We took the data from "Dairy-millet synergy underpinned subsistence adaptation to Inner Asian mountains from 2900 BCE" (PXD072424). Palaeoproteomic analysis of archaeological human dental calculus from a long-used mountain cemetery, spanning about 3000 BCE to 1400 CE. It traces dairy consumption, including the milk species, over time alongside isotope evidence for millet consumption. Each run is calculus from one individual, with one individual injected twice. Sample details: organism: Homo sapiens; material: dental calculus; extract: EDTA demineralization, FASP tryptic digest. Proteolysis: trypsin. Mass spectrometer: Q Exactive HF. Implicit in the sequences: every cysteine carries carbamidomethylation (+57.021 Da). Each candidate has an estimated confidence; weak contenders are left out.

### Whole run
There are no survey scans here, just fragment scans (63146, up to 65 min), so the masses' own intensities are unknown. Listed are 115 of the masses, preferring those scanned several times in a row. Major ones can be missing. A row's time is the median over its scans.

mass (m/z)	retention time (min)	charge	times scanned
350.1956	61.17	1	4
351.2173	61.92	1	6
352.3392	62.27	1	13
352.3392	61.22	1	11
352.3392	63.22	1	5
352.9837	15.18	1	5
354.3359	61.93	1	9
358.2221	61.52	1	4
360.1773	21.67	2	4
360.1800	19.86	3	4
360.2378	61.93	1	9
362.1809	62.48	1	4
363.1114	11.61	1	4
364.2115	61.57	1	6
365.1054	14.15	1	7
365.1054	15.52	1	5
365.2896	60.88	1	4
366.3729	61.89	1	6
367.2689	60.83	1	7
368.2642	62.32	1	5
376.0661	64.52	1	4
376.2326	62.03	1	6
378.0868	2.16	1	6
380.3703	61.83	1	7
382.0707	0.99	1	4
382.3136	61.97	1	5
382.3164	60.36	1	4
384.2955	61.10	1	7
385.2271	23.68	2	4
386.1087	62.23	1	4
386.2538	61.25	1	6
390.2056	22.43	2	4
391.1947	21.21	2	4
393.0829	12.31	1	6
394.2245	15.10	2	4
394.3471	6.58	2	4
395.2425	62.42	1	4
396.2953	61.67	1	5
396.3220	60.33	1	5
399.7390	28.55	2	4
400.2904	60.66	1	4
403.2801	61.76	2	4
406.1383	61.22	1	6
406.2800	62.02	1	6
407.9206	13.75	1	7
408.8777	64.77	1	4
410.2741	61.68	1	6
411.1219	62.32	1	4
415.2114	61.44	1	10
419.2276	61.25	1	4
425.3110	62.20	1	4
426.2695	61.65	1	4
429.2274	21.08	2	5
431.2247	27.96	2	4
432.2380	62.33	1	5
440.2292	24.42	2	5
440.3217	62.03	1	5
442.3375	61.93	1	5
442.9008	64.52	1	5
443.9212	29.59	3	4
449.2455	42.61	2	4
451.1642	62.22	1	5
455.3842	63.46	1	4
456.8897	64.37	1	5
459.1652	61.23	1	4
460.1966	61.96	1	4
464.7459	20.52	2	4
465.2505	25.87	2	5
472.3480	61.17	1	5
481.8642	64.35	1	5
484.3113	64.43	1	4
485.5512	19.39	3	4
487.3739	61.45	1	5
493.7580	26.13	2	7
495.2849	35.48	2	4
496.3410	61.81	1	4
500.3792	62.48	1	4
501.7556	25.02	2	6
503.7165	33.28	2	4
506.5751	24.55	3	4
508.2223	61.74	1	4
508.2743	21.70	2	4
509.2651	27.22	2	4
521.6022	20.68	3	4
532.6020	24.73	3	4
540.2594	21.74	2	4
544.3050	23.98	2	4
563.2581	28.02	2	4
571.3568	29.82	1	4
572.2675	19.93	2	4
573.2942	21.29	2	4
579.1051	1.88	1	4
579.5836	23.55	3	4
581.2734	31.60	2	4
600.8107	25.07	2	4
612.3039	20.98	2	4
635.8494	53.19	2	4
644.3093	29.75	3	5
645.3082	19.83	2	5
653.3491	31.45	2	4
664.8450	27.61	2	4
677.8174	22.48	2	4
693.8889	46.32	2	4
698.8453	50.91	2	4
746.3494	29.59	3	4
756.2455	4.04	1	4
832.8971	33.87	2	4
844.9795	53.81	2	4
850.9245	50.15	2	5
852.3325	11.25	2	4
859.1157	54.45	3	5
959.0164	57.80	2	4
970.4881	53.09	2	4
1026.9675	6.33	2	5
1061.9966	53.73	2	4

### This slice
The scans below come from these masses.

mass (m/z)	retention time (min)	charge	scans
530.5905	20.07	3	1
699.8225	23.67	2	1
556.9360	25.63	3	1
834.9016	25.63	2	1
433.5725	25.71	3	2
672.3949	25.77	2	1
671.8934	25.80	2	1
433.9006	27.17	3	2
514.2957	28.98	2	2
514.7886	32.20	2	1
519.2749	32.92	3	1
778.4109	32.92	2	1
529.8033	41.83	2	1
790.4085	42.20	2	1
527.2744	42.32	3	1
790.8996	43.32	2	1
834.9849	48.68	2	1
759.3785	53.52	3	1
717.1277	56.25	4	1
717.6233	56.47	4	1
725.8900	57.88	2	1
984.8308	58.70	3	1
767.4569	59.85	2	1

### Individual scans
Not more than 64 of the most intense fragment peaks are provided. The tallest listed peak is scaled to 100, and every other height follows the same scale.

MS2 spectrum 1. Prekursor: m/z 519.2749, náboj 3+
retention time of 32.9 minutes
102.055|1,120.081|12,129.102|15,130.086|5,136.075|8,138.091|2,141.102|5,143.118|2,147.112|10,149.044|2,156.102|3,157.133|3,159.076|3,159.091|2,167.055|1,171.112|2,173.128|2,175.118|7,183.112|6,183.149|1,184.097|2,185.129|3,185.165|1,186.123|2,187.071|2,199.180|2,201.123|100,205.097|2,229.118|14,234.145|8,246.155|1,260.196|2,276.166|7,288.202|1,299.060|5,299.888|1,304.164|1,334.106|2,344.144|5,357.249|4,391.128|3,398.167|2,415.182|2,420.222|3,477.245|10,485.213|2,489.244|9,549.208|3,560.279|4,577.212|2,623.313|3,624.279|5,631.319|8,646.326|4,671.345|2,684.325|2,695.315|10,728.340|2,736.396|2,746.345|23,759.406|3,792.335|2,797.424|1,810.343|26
Peptide call: TGKPGQDLLCEPLK (90%)
Ion assignments: imm(E) 102.06, y1-H2O 129.10, y1-NH3 130.09, y1 147.11, b2 159.08, y2 260.20, y3 357.25, y5 646.33, b7 684.33, y6 759.41

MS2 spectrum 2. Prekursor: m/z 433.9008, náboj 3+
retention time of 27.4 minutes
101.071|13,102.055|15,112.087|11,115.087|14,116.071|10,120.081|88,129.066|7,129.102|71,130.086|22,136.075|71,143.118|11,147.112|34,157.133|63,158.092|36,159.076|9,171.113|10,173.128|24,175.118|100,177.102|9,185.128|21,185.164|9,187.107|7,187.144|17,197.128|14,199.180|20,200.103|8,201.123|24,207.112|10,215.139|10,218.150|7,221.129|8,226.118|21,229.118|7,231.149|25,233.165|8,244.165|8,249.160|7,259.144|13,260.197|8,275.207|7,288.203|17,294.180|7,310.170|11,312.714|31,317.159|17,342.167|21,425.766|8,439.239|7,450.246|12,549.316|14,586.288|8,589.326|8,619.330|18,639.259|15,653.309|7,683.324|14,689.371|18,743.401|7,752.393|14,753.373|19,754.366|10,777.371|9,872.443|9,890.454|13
Peptide call: ALPQLTDEQ(+0.98)RK (55%)
Ion assignments: imm(Q) 101.07, imm(E) 102.06, imm(R-NH3) 112.09, y1-H2O 129.10, y1-NH3 130.09, y1 147.11, a2 157.13, b2 185.13, y6 777.37, y7-H2O 872.44, y7 890.45

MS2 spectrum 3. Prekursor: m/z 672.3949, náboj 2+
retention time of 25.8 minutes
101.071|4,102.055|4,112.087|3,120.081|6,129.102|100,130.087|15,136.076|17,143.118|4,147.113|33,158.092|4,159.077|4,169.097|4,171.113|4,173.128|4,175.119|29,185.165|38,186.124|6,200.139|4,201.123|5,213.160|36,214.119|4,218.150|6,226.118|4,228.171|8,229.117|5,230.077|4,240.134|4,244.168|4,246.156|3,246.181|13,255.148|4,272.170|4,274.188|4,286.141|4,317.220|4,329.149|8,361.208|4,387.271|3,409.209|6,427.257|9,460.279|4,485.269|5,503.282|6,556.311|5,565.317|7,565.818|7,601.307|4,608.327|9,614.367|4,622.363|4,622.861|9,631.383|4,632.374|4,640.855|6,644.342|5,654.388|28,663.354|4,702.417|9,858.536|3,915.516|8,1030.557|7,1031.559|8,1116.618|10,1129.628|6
Peptide call: VLVDNVAKGEAVK via the M+2 peak (99%)
Ion assignments: imm(E) 102.06, y1-H2O 129.10, y1-NH3 130.09, y1 147.11, a2 185.17, b2 213.16, y2-H2O 228.17, y2 246.18, y3 317.22, VDN internal 329.15, b4 427.26, y5-H2O 485.27, y5 503.28, y11-H2O^2 556.31, y11^2 565.32, y11^2 13C 565.82, b6-H2O 622.36, y6 631.38, y7 702.42, y9 915.52, y10 1030.56, y10 13C 1031.56, y11 1129.63

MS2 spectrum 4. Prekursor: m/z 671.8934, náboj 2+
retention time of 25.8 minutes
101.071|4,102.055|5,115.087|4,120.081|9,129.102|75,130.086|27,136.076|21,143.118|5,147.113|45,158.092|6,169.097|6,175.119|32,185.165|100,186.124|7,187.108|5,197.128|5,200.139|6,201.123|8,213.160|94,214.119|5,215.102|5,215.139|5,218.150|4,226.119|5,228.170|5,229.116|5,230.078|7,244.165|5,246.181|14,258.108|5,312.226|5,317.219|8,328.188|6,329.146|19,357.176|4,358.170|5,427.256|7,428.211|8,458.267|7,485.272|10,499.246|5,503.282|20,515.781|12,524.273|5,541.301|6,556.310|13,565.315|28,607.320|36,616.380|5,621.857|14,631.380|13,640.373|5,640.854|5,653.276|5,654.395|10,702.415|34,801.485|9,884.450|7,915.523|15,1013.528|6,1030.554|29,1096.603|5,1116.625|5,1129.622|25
Peptide call: VLVDNVAKGEAVK via the M+1 peak (99%)
Ion assignments: imm(E) 102.06, y1-H2O 129.10, y1-NH3 130.09, y1 147.11, a2 185.17, KG internal 186.12, VD-CO internal 187.11, AK internal 200.14, b2 213.16, NV internal 214.12, VD internal 215.10, y2-H2O 228.17, DN internal 230.08, y2 246.18, GEA internal 258.11, b3 312.23, y3 317.22, LVD internal 328.19, VDN internal 329.15, GEAV internal 357.18, b4 427.26, y9^2 458.27, y5-H2O 485.27, y5 503.28, y10^2 515.78, b5-NH3 524.27, b5 541.30, y11-H2O^2 556.31, y11^2 565.32, y12^2 621.86, y6 631.38, b6 640.37, y7 702.42, y8 801.49, y9 915.52, y10-NH3 1013.53, y10 1030.55, b11 1096.60, y11 1129.62

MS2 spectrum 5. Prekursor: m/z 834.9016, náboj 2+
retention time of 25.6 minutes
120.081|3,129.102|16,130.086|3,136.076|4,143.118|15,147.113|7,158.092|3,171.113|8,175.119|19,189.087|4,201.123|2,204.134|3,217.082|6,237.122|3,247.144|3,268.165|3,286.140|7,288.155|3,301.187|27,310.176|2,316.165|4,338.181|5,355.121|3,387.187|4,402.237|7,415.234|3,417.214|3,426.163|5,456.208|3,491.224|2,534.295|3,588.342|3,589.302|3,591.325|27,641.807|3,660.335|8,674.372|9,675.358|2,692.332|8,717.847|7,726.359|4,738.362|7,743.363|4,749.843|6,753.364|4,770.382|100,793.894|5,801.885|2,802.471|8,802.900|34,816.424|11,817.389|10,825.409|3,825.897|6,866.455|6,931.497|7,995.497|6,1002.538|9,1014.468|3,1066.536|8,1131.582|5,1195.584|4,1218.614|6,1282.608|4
Peptide call: GIDTSEAEKM(+15.99)PGVYR (99%)
Ion assignments: imm(Y) 136.08, a2 143.12, y1-NH3 158.09, b2 171.11, y1 175.12, b3 286.14, y2 338.18, b4 387.19, PGVY internal 417.21, b5-H2O 456.21, y5 591.33, y11^2 641.81, y12-CH4SO^2 660.34, y12^2 692.33, y13-CH4SO^2 717.85, y6 738.36, y13^2 749.84, prec-CH4SO^2 802.90, prec-H2O^2 825.90, y7 866.46, y8-CH4SO 931.50, y8 995.50, y9-CH4SO 1002.54, b10-CH4SO 1014.47, y9 1066.54, y10-CH4SO 1131.58, y10 1195.58, y11-CH4SO 1218.61, y11 1282.61

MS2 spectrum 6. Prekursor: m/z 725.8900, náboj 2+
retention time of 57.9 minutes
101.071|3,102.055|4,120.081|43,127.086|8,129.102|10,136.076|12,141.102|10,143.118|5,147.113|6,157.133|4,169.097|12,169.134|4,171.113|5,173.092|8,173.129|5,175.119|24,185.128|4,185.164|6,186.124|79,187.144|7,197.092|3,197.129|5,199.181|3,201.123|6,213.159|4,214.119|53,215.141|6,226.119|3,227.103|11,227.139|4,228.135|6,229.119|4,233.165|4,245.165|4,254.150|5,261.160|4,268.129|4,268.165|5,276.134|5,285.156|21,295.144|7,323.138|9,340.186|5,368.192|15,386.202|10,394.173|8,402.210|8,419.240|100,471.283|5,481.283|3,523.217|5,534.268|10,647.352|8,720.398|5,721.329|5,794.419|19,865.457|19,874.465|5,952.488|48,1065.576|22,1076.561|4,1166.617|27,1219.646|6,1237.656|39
Peptide call: NVATLSAFLDPFR (99%)
Ion assignments: imm(F) 120.08, VA-CO internal 143.12, VA internal 171.11, AT internal 173.09, LS-CO internal 173.13, y1 175.12, a2 186.12, b2-NH3 197.09, LS internal 201.12, b2 214.12, LD internal 229.12, FL-CO internal 233.17, FL internal 261.16, b3-NH3 268.13, b3 285.16, b4-H2O 368.19, b4 386.20, y3-NH3 402.21, y3 419.24, y4 534.27, y5 647.35, y6 794.42, y7 865.46, y8 952.49, y9 1065.58, y10 1166.62, y11-H2O 1219.65, y11 1237.66

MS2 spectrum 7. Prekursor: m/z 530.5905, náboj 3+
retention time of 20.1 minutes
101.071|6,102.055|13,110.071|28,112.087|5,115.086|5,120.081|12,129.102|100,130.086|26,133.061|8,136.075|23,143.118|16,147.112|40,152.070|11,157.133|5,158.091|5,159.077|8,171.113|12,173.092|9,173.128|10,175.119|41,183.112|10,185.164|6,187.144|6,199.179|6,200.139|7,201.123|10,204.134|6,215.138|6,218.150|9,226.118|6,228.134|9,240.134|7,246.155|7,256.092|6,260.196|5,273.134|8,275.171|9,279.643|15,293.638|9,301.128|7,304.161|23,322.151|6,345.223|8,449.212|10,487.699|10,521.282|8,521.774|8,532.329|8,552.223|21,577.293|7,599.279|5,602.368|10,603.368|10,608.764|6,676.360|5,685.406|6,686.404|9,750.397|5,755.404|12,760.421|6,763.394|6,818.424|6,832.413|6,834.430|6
Peptide call: REYHGESDELVGAK (99%)
Ion assignments: imm(E) 102.06, imm(H) 110.07, imm(R-NH3) 112.09, y1-H2O 129.10, y1-NH3 130.09, imm(Y) 136.08, y1 147.11, y2-H2O 200.14, y2-NH3 201.12, y2 218.15, VGA internal 228.13, y3 275.17, b4^2 293.64, b5^2 322.15, b3 449.21, b8^2 487.70, b9^2 552.22, b10^2 608.76, y8 818.42

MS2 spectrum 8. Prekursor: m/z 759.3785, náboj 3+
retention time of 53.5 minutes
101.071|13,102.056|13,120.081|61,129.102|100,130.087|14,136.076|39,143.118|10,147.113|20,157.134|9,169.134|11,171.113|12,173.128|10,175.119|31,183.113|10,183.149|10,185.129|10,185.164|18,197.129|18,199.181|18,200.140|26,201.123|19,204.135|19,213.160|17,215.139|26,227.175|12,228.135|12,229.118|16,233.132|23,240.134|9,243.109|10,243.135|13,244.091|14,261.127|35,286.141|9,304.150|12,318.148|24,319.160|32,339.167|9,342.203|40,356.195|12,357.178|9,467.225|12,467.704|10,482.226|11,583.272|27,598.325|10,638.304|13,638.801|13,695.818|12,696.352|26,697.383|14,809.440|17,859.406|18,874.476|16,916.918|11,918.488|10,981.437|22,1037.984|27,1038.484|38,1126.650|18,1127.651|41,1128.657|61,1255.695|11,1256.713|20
Peptide call: AKLEDLVDDLIDRCEGPCR via the M+2 peak (90%)
Ion assignments: imm(E) 102.06, y1 175.12, b2-NH3 183.11, b2 200.14, y7^2 467.70, y10^2 638.30, y10^2 13C 638.80, y11^2 695.82, y14^2 859.41, y15^2 916.92, y16^2 981.44, y17^2 1037.98, y17^2 13C 1038.48

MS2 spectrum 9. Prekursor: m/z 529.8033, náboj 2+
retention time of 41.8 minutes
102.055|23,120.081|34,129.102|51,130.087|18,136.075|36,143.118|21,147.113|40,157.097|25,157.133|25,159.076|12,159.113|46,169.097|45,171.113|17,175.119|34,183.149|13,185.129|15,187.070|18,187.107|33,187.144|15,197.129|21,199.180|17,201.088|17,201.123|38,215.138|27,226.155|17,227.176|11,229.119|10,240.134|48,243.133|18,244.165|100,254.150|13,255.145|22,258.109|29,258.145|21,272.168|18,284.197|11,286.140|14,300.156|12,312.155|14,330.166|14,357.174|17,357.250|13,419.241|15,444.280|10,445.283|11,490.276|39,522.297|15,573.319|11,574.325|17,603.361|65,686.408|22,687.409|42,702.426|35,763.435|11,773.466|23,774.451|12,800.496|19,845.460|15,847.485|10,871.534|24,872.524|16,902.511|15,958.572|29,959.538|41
Peptide call: VGEAVLAFPR (99%)
Ion assignments: imm(E) 102.06, imm(F) 120.08, a2 129.10, b2 157.10, y1 175.12, y2-NH3 255.15, GEA internal 258.11, a3 258.15, y2 272.17, AVL internal 284.20, b3 286.14, EAV internal 300.16, b4 357.17, y3 419.24, y4 490.28, y5 603.36, y6 702.43, y7 773.47, y8 902.51, y9 959.54

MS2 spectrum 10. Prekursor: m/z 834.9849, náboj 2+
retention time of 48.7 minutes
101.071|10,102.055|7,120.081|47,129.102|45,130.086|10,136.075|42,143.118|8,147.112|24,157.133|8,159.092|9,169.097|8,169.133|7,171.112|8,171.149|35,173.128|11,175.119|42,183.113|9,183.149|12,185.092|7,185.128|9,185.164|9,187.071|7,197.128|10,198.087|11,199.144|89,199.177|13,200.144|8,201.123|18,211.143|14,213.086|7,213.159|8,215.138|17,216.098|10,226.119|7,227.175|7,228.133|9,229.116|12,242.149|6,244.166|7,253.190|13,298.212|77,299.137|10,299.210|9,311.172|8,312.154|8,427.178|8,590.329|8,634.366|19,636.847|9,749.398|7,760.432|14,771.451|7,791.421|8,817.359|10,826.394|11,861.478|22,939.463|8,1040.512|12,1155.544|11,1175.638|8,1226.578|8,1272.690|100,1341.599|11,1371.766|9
Peptide call: VVVVPSNLTGLVAGSTR (99%)
Ion assignments: a2 171.15, y1 175.12, AGS-H2O internal 198.09, b2 199.14, AGS internal 216.10, VAG internal 228.13, b3 298.21, PSN internal 299.14, y6 590.33, y13^2 636.85, y8 760.43, y9 861.48, y12 1175.64, y13 1272.69, y14 1371.77

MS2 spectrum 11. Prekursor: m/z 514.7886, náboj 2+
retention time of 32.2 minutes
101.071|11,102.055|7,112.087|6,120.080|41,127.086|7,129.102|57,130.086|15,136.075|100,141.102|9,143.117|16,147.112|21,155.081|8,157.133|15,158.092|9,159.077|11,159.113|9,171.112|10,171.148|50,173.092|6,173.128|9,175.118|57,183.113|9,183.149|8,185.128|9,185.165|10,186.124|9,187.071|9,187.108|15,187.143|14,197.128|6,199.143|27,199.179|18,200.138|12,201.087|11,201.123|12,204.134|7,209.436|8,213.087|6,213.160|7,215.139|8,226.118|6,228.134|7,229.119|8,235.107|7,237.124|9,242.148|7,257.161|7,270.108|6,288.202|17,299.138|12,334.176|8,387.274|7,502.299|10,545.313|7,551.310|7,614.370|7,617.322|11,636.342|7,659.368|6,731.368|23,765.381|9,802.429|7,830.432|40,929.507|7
Peptide call: VVVNN(+0.98)DVLR (95%)
Ion assignments: imm(R-NH3) 112.09, y1-NH3 158.09, a2 171.15, y1 175.12, b2 199.14, y2 288.20, y3 387.27, y4 502.30, y5 617.32, y6 731.37, y7 830.43, y8 929.51

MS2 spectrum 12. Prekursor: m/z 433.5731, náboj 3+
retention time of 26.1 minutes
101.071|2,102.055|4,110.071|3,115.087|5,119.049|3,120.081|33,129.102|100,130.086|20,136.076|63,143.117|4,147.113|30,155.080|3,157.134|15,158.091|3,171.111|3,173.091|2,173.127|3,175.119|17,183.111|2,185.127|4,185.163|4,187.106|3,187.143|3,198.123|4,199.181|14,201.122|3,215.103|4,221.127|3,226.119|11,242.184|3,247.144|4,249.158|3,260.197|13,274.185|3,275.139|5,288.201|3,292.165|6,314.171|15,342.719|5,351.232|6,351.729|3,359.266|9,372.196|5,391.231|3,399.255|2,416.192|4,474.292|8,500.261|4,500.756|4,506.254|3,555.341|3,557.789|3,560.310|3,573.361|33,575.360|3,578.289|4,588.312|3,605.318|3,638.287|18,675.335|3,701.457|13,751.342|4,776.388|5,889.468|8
Peptide call: ALPQLTDEQRK (99%)
Ion assignments: imm(Q) 101.07, imm(E) 102.06, y1-H2O 129.10, y1-NH3 130.09, y1 147.11, a2 157.13, b2 185.13, y9^3 372.20, y8-H2O^2 500.26, y8-NH3^2 500.76, y9^2 557.79, y4 560.31, y5 675.34, y6 776.39, y7 889.47

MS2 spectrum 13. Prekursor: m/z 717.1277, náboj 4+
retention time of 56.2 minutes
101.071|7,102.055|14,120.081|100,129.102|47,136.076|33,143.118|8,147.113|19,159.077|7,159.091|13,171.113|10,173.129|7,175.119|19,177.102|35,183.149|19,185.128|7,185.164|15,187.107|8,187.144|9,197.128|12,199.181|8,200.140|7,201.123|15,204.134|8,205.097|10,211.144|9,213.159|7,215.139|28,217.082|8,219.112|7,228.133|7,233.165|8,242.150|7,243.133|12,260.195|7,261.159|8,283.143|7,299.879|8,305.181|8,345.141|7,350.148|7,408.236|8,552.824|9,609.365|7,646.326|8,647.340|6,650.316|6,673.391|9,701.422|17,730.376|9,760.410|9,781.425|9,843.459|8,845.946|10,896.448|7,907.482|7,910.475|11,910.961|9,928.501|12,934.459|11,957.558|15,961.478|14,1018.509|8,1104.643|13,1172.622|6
Peptide call: GFPIKEDFLEQSEQLFGAKPVSLTGK (90%)
Ion assignments: imm(Q) 101.07, imm(E) 102.06, imm(F) 120.08, y1-H2O 129.10, y1 147.11, a2 177.10, y2-NH3 187.11, y4-NH3^2 201.12, y2 204.13, b2 205.10, y3 305.18, EQS internal 345.14, y11^2 552.82, y12^2 609.37, y13^2 673.39, y7 701.42, PIKEDF internal 730.38, y15^2 781.43, b8 934.46, y10 957.56, y11 1104.64

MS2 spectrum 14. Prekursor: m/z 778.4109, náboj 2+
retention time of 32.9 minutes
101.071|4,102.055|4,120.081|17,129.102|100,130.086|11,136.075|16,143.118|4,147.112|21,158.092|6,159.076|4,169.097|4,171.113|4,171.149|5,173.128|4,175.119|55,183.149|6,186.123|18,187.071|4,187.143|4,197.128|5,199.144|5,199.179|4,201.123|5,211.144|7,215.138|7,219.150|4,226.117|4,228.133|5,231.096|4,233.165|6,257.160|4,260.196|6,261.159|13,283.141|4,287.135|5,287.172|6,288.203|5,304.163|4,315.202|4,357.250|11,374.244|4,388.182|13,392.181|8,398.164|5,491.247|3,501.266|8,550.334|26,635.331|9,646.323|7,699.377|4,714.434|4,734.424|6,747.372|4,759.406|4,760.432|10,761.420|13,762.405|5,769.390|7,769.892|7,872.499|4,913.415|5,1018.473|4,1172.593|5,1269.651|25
The same neutral mass as scan 1, at another charge and at about the same time. Recurring here: that scan's b2, y1, y2, y3, y5 and y6.
Peptide call: TGKPGQDLLCEPLK (99%)
Ion assignments: imm(Q) 101.07, imm(E) 102.06, y1-H2O 129.10, y1-NH3 130.09, y1 147.11, b2 159.08, y2 260.20, PGQ internal 283.14, b3 287.17, y3 357.25, PGQD internal 398.16, y11^2 635.33, y5 646.32, y12^2 699.38, y6 759.41, prec-NH3^2 769.89, y7 872.50, y10 1172.59, y11 1269.65

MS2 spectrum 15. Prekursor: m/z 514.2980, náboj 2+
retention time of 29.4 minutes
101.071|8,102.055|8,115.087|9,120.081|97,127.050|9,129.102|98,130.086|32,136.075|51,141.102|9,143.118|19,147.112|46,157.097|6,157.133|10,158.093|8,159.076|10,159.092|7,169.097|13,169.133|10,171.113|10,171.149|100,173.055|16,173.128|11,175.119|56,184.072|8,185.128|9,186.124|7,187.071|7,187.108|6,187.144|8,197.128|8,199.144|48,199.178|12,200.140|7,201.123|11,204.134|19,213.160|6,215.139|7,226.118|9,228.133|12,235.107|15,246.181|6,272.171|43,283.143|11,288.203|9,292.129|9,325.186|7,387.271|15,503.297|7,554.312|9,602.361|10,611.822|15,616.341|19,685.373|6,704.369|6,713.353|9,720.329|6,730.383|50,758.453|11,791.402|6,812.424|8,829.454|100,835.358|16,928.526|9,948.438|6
Against scan 11, this peptide measures about 0.98 Da lighter. Shared peaks include scan 11's b2, y1, y2 and y3. Moved by the same mass: that scan's y5 to 616.34, y6 to 730.38, y7 to 829.45, y8 to 928.53.
Peptide call: VVVNNDVLR (99%)
Ion assignments: y1-NH3 158.09, a2 171.15, y1 175.12, b2 199.14, y2 288.20, y3 387.27, y5 616.34, y6-NH3 713.35, y6 730.38, y7-NH3 812.42, y7 829.45, y8 928.53

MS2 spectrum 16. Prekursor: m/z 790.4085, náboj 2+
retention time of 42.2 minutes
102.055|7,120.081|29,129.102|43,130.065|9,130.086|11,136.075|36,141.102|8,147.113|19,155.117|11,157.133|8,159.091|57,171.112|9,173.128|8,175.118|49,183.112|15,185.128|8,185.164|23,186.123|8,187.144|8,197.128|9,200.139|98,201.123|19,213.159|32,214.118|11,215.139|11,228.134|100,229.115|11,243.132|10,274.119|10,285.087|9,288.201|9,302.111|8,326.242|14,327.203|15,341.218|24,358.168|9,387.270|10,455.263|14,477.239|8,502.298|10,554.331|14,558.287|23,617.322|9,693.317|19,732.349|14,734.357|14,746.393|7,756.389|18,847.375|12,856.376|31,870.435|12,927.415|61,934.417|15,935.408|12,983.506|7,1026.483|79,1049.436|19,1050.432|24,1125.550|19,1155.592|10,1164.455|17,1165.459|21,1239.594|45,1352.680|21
Peptide call: NIINVVAYSENTSR (99%)
Ion assignments: imm(E) 102.06, imm(Y) 136.08, VA internal 171.11, y1 175.12, NV-CO internal 186.12, a2 200.14, NV internal 214.12, b2 228.13, INV internal 327.20, b3 341.22, b4 455.26, y4 477.24, b5 554.33, y6 693.32, y7 856.38, y8 927.42, y9 1026.48, y10 1125.55, y11 1239.59, y12 1352.68

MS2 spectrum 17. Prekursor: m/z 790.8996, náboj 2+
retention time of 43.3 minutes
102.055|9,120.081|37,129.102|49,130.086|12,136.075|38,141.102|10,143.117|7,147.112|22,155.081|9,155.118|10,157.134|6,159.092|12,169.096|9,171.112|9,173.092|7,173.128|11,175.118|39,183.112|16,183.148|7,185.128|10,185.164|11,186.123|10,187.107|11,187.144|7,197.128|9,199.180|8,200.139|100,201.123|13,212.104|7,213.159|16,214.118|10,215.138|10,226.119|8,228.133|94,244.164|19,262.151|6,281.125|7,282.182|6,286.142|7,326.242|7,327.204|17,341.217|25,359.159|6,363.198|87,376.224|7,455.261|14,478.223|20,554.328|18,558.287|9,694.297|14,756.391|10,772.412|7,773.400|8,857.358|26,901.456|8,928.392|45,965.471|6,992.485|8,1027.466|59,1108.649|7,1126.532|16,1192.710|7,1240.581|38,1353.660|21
Relative to scan 16, this peptide measures about 0.98 Da heavier. The peaks in common include scan 16's b2, b3, b4, b5 and y1. Shifted by that mass: that scan's y4 to 478.22, y6 to 694.30, y7 to 857.36, y8 to 928.39, y9 to 1027.47.
Peptide call: NIINVVAYSEN(+0.98)TSR (99%)
Ion assignments: imm(E) 102.06, imm(Y) 136.08, VA-CO internal 143.12, VA internal 171.11, y1 175.12, NV-CO internal 186.12, a2 200.14, NV internal 214.12, b2 228.13, y2 262.15, INV internal 327.20, b3 341.22, y3 363.20, b4 455.26, y4 478.22, b5 554.33, y6 694.30, y7 857.36, y8 928.39, y9 1027.47, y10 1126.53, y11 1240.58, y12 1353.66

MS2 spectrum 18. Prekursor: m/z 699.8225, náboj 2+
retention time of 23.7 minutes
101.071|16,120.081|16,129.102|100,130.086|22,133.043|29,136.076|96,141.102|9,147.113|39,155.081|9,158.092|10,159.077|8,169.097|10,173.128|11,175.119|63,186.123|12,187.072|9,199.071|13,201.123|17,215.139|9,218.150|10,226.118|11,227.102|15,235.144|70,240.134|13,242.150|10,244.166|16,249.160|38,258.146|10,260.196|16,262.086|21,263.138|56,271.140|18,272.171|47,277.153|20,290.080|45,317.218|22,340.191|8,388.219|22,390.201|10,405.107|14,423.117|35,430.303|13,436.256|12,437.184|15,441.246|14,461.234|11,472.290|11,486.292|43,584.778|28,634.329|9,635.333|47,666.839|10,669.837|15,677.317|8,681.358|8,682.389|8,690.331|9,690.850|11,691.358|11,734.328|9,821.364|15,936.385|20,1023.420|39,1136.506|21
Peptide call: VYLSN(+0.98)SGSEANEK (99%)
Ion assignments: y1-H2O 129.10, y1-NH3 130.09, imm(Y) 136.08, y1 147.11, a2 235.14, y2-H2O 258.15, b2 263.14, y3 390.20, y4 461.23, y7 734.33, y8 821.36, y9 936.39, y10 1023.42, y11 1136.51

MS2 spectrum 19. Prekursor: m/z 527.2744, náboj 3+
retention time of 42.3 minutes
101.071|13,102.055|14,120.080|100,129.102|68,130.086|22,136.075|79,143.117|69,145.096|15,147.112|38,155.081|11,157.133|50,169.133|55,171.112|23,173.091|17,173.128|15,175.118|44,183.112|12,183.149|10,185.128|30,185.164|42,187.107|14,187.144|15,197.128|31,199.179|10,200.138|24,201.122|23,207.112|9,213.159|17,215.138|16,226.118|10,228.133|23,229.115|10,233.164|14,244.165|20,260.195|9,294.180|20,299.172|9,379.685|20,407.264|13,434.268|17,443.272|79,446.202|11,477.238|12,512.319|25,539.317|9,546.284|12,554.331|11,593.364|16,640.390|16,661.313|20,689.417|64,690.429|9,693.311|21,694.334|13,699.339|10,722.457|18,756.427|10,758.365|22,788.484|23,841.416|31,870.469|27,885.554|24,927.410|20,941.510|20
Same neutral mass as scan 16, in a different charge state and at about the same time. The peaks in common include scan 16's b2, b5, y1, y4, y6 and y8.
Peptide call: NIINVVAYSENTSR (90%)
Ion assignments: imm(E) 102.06, imm(Y) 136.08, y1 175.12, a2 200.14, b2 228.13, y4 477.24, b5 554.33, y6 693.31, b8-NH3 870.47, y8 927.41

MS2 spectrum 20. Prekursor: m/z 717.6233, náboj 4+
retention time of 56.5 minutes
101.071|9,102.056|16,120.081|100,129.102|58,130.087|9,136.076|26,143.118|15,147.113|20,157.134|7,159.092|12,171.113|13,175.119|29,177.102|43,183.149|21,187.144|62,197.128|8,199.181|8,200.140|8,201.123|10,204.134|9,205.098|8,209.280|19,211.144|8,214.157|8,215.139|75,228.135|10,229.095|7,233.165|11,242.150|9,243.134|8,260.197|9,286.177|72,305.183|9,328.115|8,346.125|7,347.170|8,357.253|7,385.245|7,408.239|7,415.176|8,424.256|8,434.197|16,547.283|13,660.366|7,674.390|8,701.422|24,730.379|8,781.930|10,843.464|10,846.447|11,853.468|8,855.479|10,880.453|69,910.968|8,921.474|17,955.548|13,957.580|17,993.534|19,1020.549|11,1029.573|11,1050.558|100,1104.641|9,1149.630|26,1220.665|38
Against scan 13, this peptide measures about 1.98 Da heavier. Recurring here: scan 13's b2, y1, y2, y3, y7, y10 and y11.
Peptide call: GFPIKEDFLEQ(+0.98)SEQ(+0.98)LFGAKPVSLTGK (85%)
Ion assignments: imm(E) 102.06, imm(F) 120.08, y1-H2O 129.10, y1-NH3 130.09, y1 147.11, a2 177.10, y4-NH3^2 201.12, y2 204.13, b2 205.10, y3 305.18, EQ(+0.98)S-H2O internal 328.12, EQ(+0.98)S internal 346.13, y7 701.42, PIKEDF internal 730.38, y15^2 781.93, y16^2 846.45, y17^2 910.97, y10 957.58, y11 1104.64

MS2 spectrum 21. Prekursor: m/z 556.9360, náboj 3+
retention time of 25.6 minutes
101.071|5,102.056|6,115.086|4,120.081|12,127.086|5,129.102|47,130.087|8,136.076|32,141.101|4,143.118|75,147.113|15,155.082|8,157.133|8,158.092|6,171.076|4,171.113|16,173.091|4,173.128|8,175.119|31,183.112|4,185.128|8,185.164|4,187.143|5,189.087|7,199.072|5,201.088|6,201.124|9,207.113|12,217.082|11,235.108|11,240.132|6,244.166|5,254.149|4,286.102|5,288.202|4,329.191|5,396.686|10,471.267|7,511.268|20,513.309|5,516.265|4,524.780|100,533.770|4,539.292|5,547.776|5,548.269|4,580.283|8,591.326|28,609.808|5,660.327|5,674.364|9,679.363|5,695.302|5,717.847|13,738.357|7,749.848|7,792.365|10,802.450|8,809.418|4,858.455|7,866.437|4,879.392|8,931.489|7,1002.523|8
Same neutral mass as scan 5, in a different charge state and at about the same time. Shared peaks include scan 5's b2, y1, y5, y6 and y13^2.
Peptide call: GIDTSEAEKM(+15.99)PGVYR (90%)
Ion assignments: imm(E) 102.06, imm(Y) 136.08, a2 143.12, y1-NH3 158.09, b2 171.11, y1 175.12, PGV internal 254.15, y9^2 533.77, y5 591.33, y6-CH4SO 674.36, y13-CH4SO^2 717.85, y6 738.36, y13^2 749.85

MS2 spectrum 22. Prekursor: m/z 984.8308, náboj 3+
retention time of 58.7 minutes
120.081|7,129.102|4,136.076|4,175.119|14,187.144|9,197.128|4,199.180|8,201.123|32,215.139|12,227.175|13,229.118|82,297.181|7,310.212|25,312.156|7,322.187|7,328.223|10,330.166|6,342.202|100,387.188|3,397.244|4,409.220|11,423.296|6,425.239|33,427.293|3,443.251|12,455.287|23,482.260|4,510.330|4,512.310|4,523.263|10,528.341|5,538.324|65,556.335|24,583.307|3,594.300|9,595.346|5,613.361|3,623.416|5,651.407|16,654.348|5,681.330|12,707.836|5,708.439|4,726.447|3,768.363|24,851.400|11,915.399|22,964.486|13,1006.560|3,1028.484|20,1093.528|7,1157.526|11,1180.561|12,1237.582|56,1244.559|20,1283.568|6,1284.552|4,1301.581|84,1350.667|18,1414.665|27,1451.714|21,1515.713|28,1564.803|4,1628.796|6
Peptide call: LIDDTSHVM(+15.99)TPIGDDIFAIDLGHRER (45%)
Ion assignments: imm(F) 120.08, y1 175.12, a2 199.18, b2 227.18, b3 342.20, y5 654.35, b9 1028.48, b20^2 1093.53

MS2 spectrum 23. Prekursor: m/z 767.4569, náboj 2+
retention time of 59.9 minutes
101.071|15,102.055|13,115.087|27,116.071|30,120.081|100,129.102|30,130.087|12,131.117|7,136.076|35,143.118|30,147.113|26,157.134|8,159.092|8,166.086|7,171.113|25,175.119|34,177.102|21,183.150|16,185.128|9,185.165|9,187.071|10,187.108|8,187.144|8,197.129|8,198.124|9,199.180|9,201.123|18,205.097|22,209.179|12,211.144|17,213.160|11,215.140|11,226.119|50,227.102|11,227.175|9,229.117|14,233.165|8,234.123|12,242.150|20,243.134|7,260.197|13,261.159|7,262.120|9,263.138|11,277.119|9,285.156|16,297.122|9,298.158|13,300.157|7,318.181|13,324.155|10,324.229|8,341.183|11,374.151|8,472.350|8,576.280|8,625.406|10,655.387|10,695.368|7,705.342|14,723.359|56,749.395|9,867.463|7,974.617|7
Peptide call: AVNFQEFLILVIK (85%)
Ion assignments: imm(Q) 101.07, imm(E) 102.06, imm(F) 120.08, y1-H2O 129.10, y1-NH3 130.09, a2 143.12, y1 147.11, b2 171.11, y2 260.20, b3 285.16, y4 472.35

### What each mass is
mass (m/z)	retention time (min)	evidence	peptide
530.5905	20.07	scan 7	REYHGESDELVGAK
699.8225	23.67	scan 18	VYLSN(+0.98)SGSEANEK
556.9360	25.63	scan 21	GIDTSEAEKM(+15.99)PGVYR
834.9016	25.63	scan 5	GIDTSEAEKM(+15.99)PGVYR
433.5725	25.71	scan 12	ALPQLTDEQRK
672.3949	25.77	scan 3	VLVDNVAKGEAVK via the M+2 peak
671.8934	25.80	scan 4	VLVDNVAKGEAVK via the M+1 peak
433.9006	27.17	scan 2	ALPQLTDEQ(+0.98)RK (uncertain)
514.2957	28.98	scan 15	VVVNNDVLR
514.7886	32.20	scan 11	VVVNN(+0.98)DVLR
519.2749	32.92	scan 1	TGKPGQDLLCEPLK
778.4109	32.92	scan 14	TGKPGQDLLCEPLK
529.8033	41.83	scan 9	VGEAVLAFPR
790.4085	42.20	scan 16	NIINVVAYSENTSR
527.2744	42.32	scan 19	NIINVVAYSENTSR
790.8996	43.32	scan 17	NIINVVAYSEN(+0.98)TSR
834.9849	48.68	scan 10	VVVVPSNLTGLVAGSTR
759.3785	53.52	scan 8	AKLEDLVDDLIDRCEGPCR via the M+2 peak
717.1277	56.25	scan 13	GFPIKEDFLEQSEQLFGAKPVSLTGK
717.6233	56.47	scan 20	GFPIKEDFLEQ(+0.98)SEQ(+0.98)LFGAKPVSLTGK
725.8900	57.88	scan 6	NVATLSAFLDPFR
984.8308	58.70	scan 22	LIDDTSHVM(+15.99)TPIGDDIFAIDLGHRER (only a guess)
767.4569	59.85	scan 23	AVNFQEFLILVIK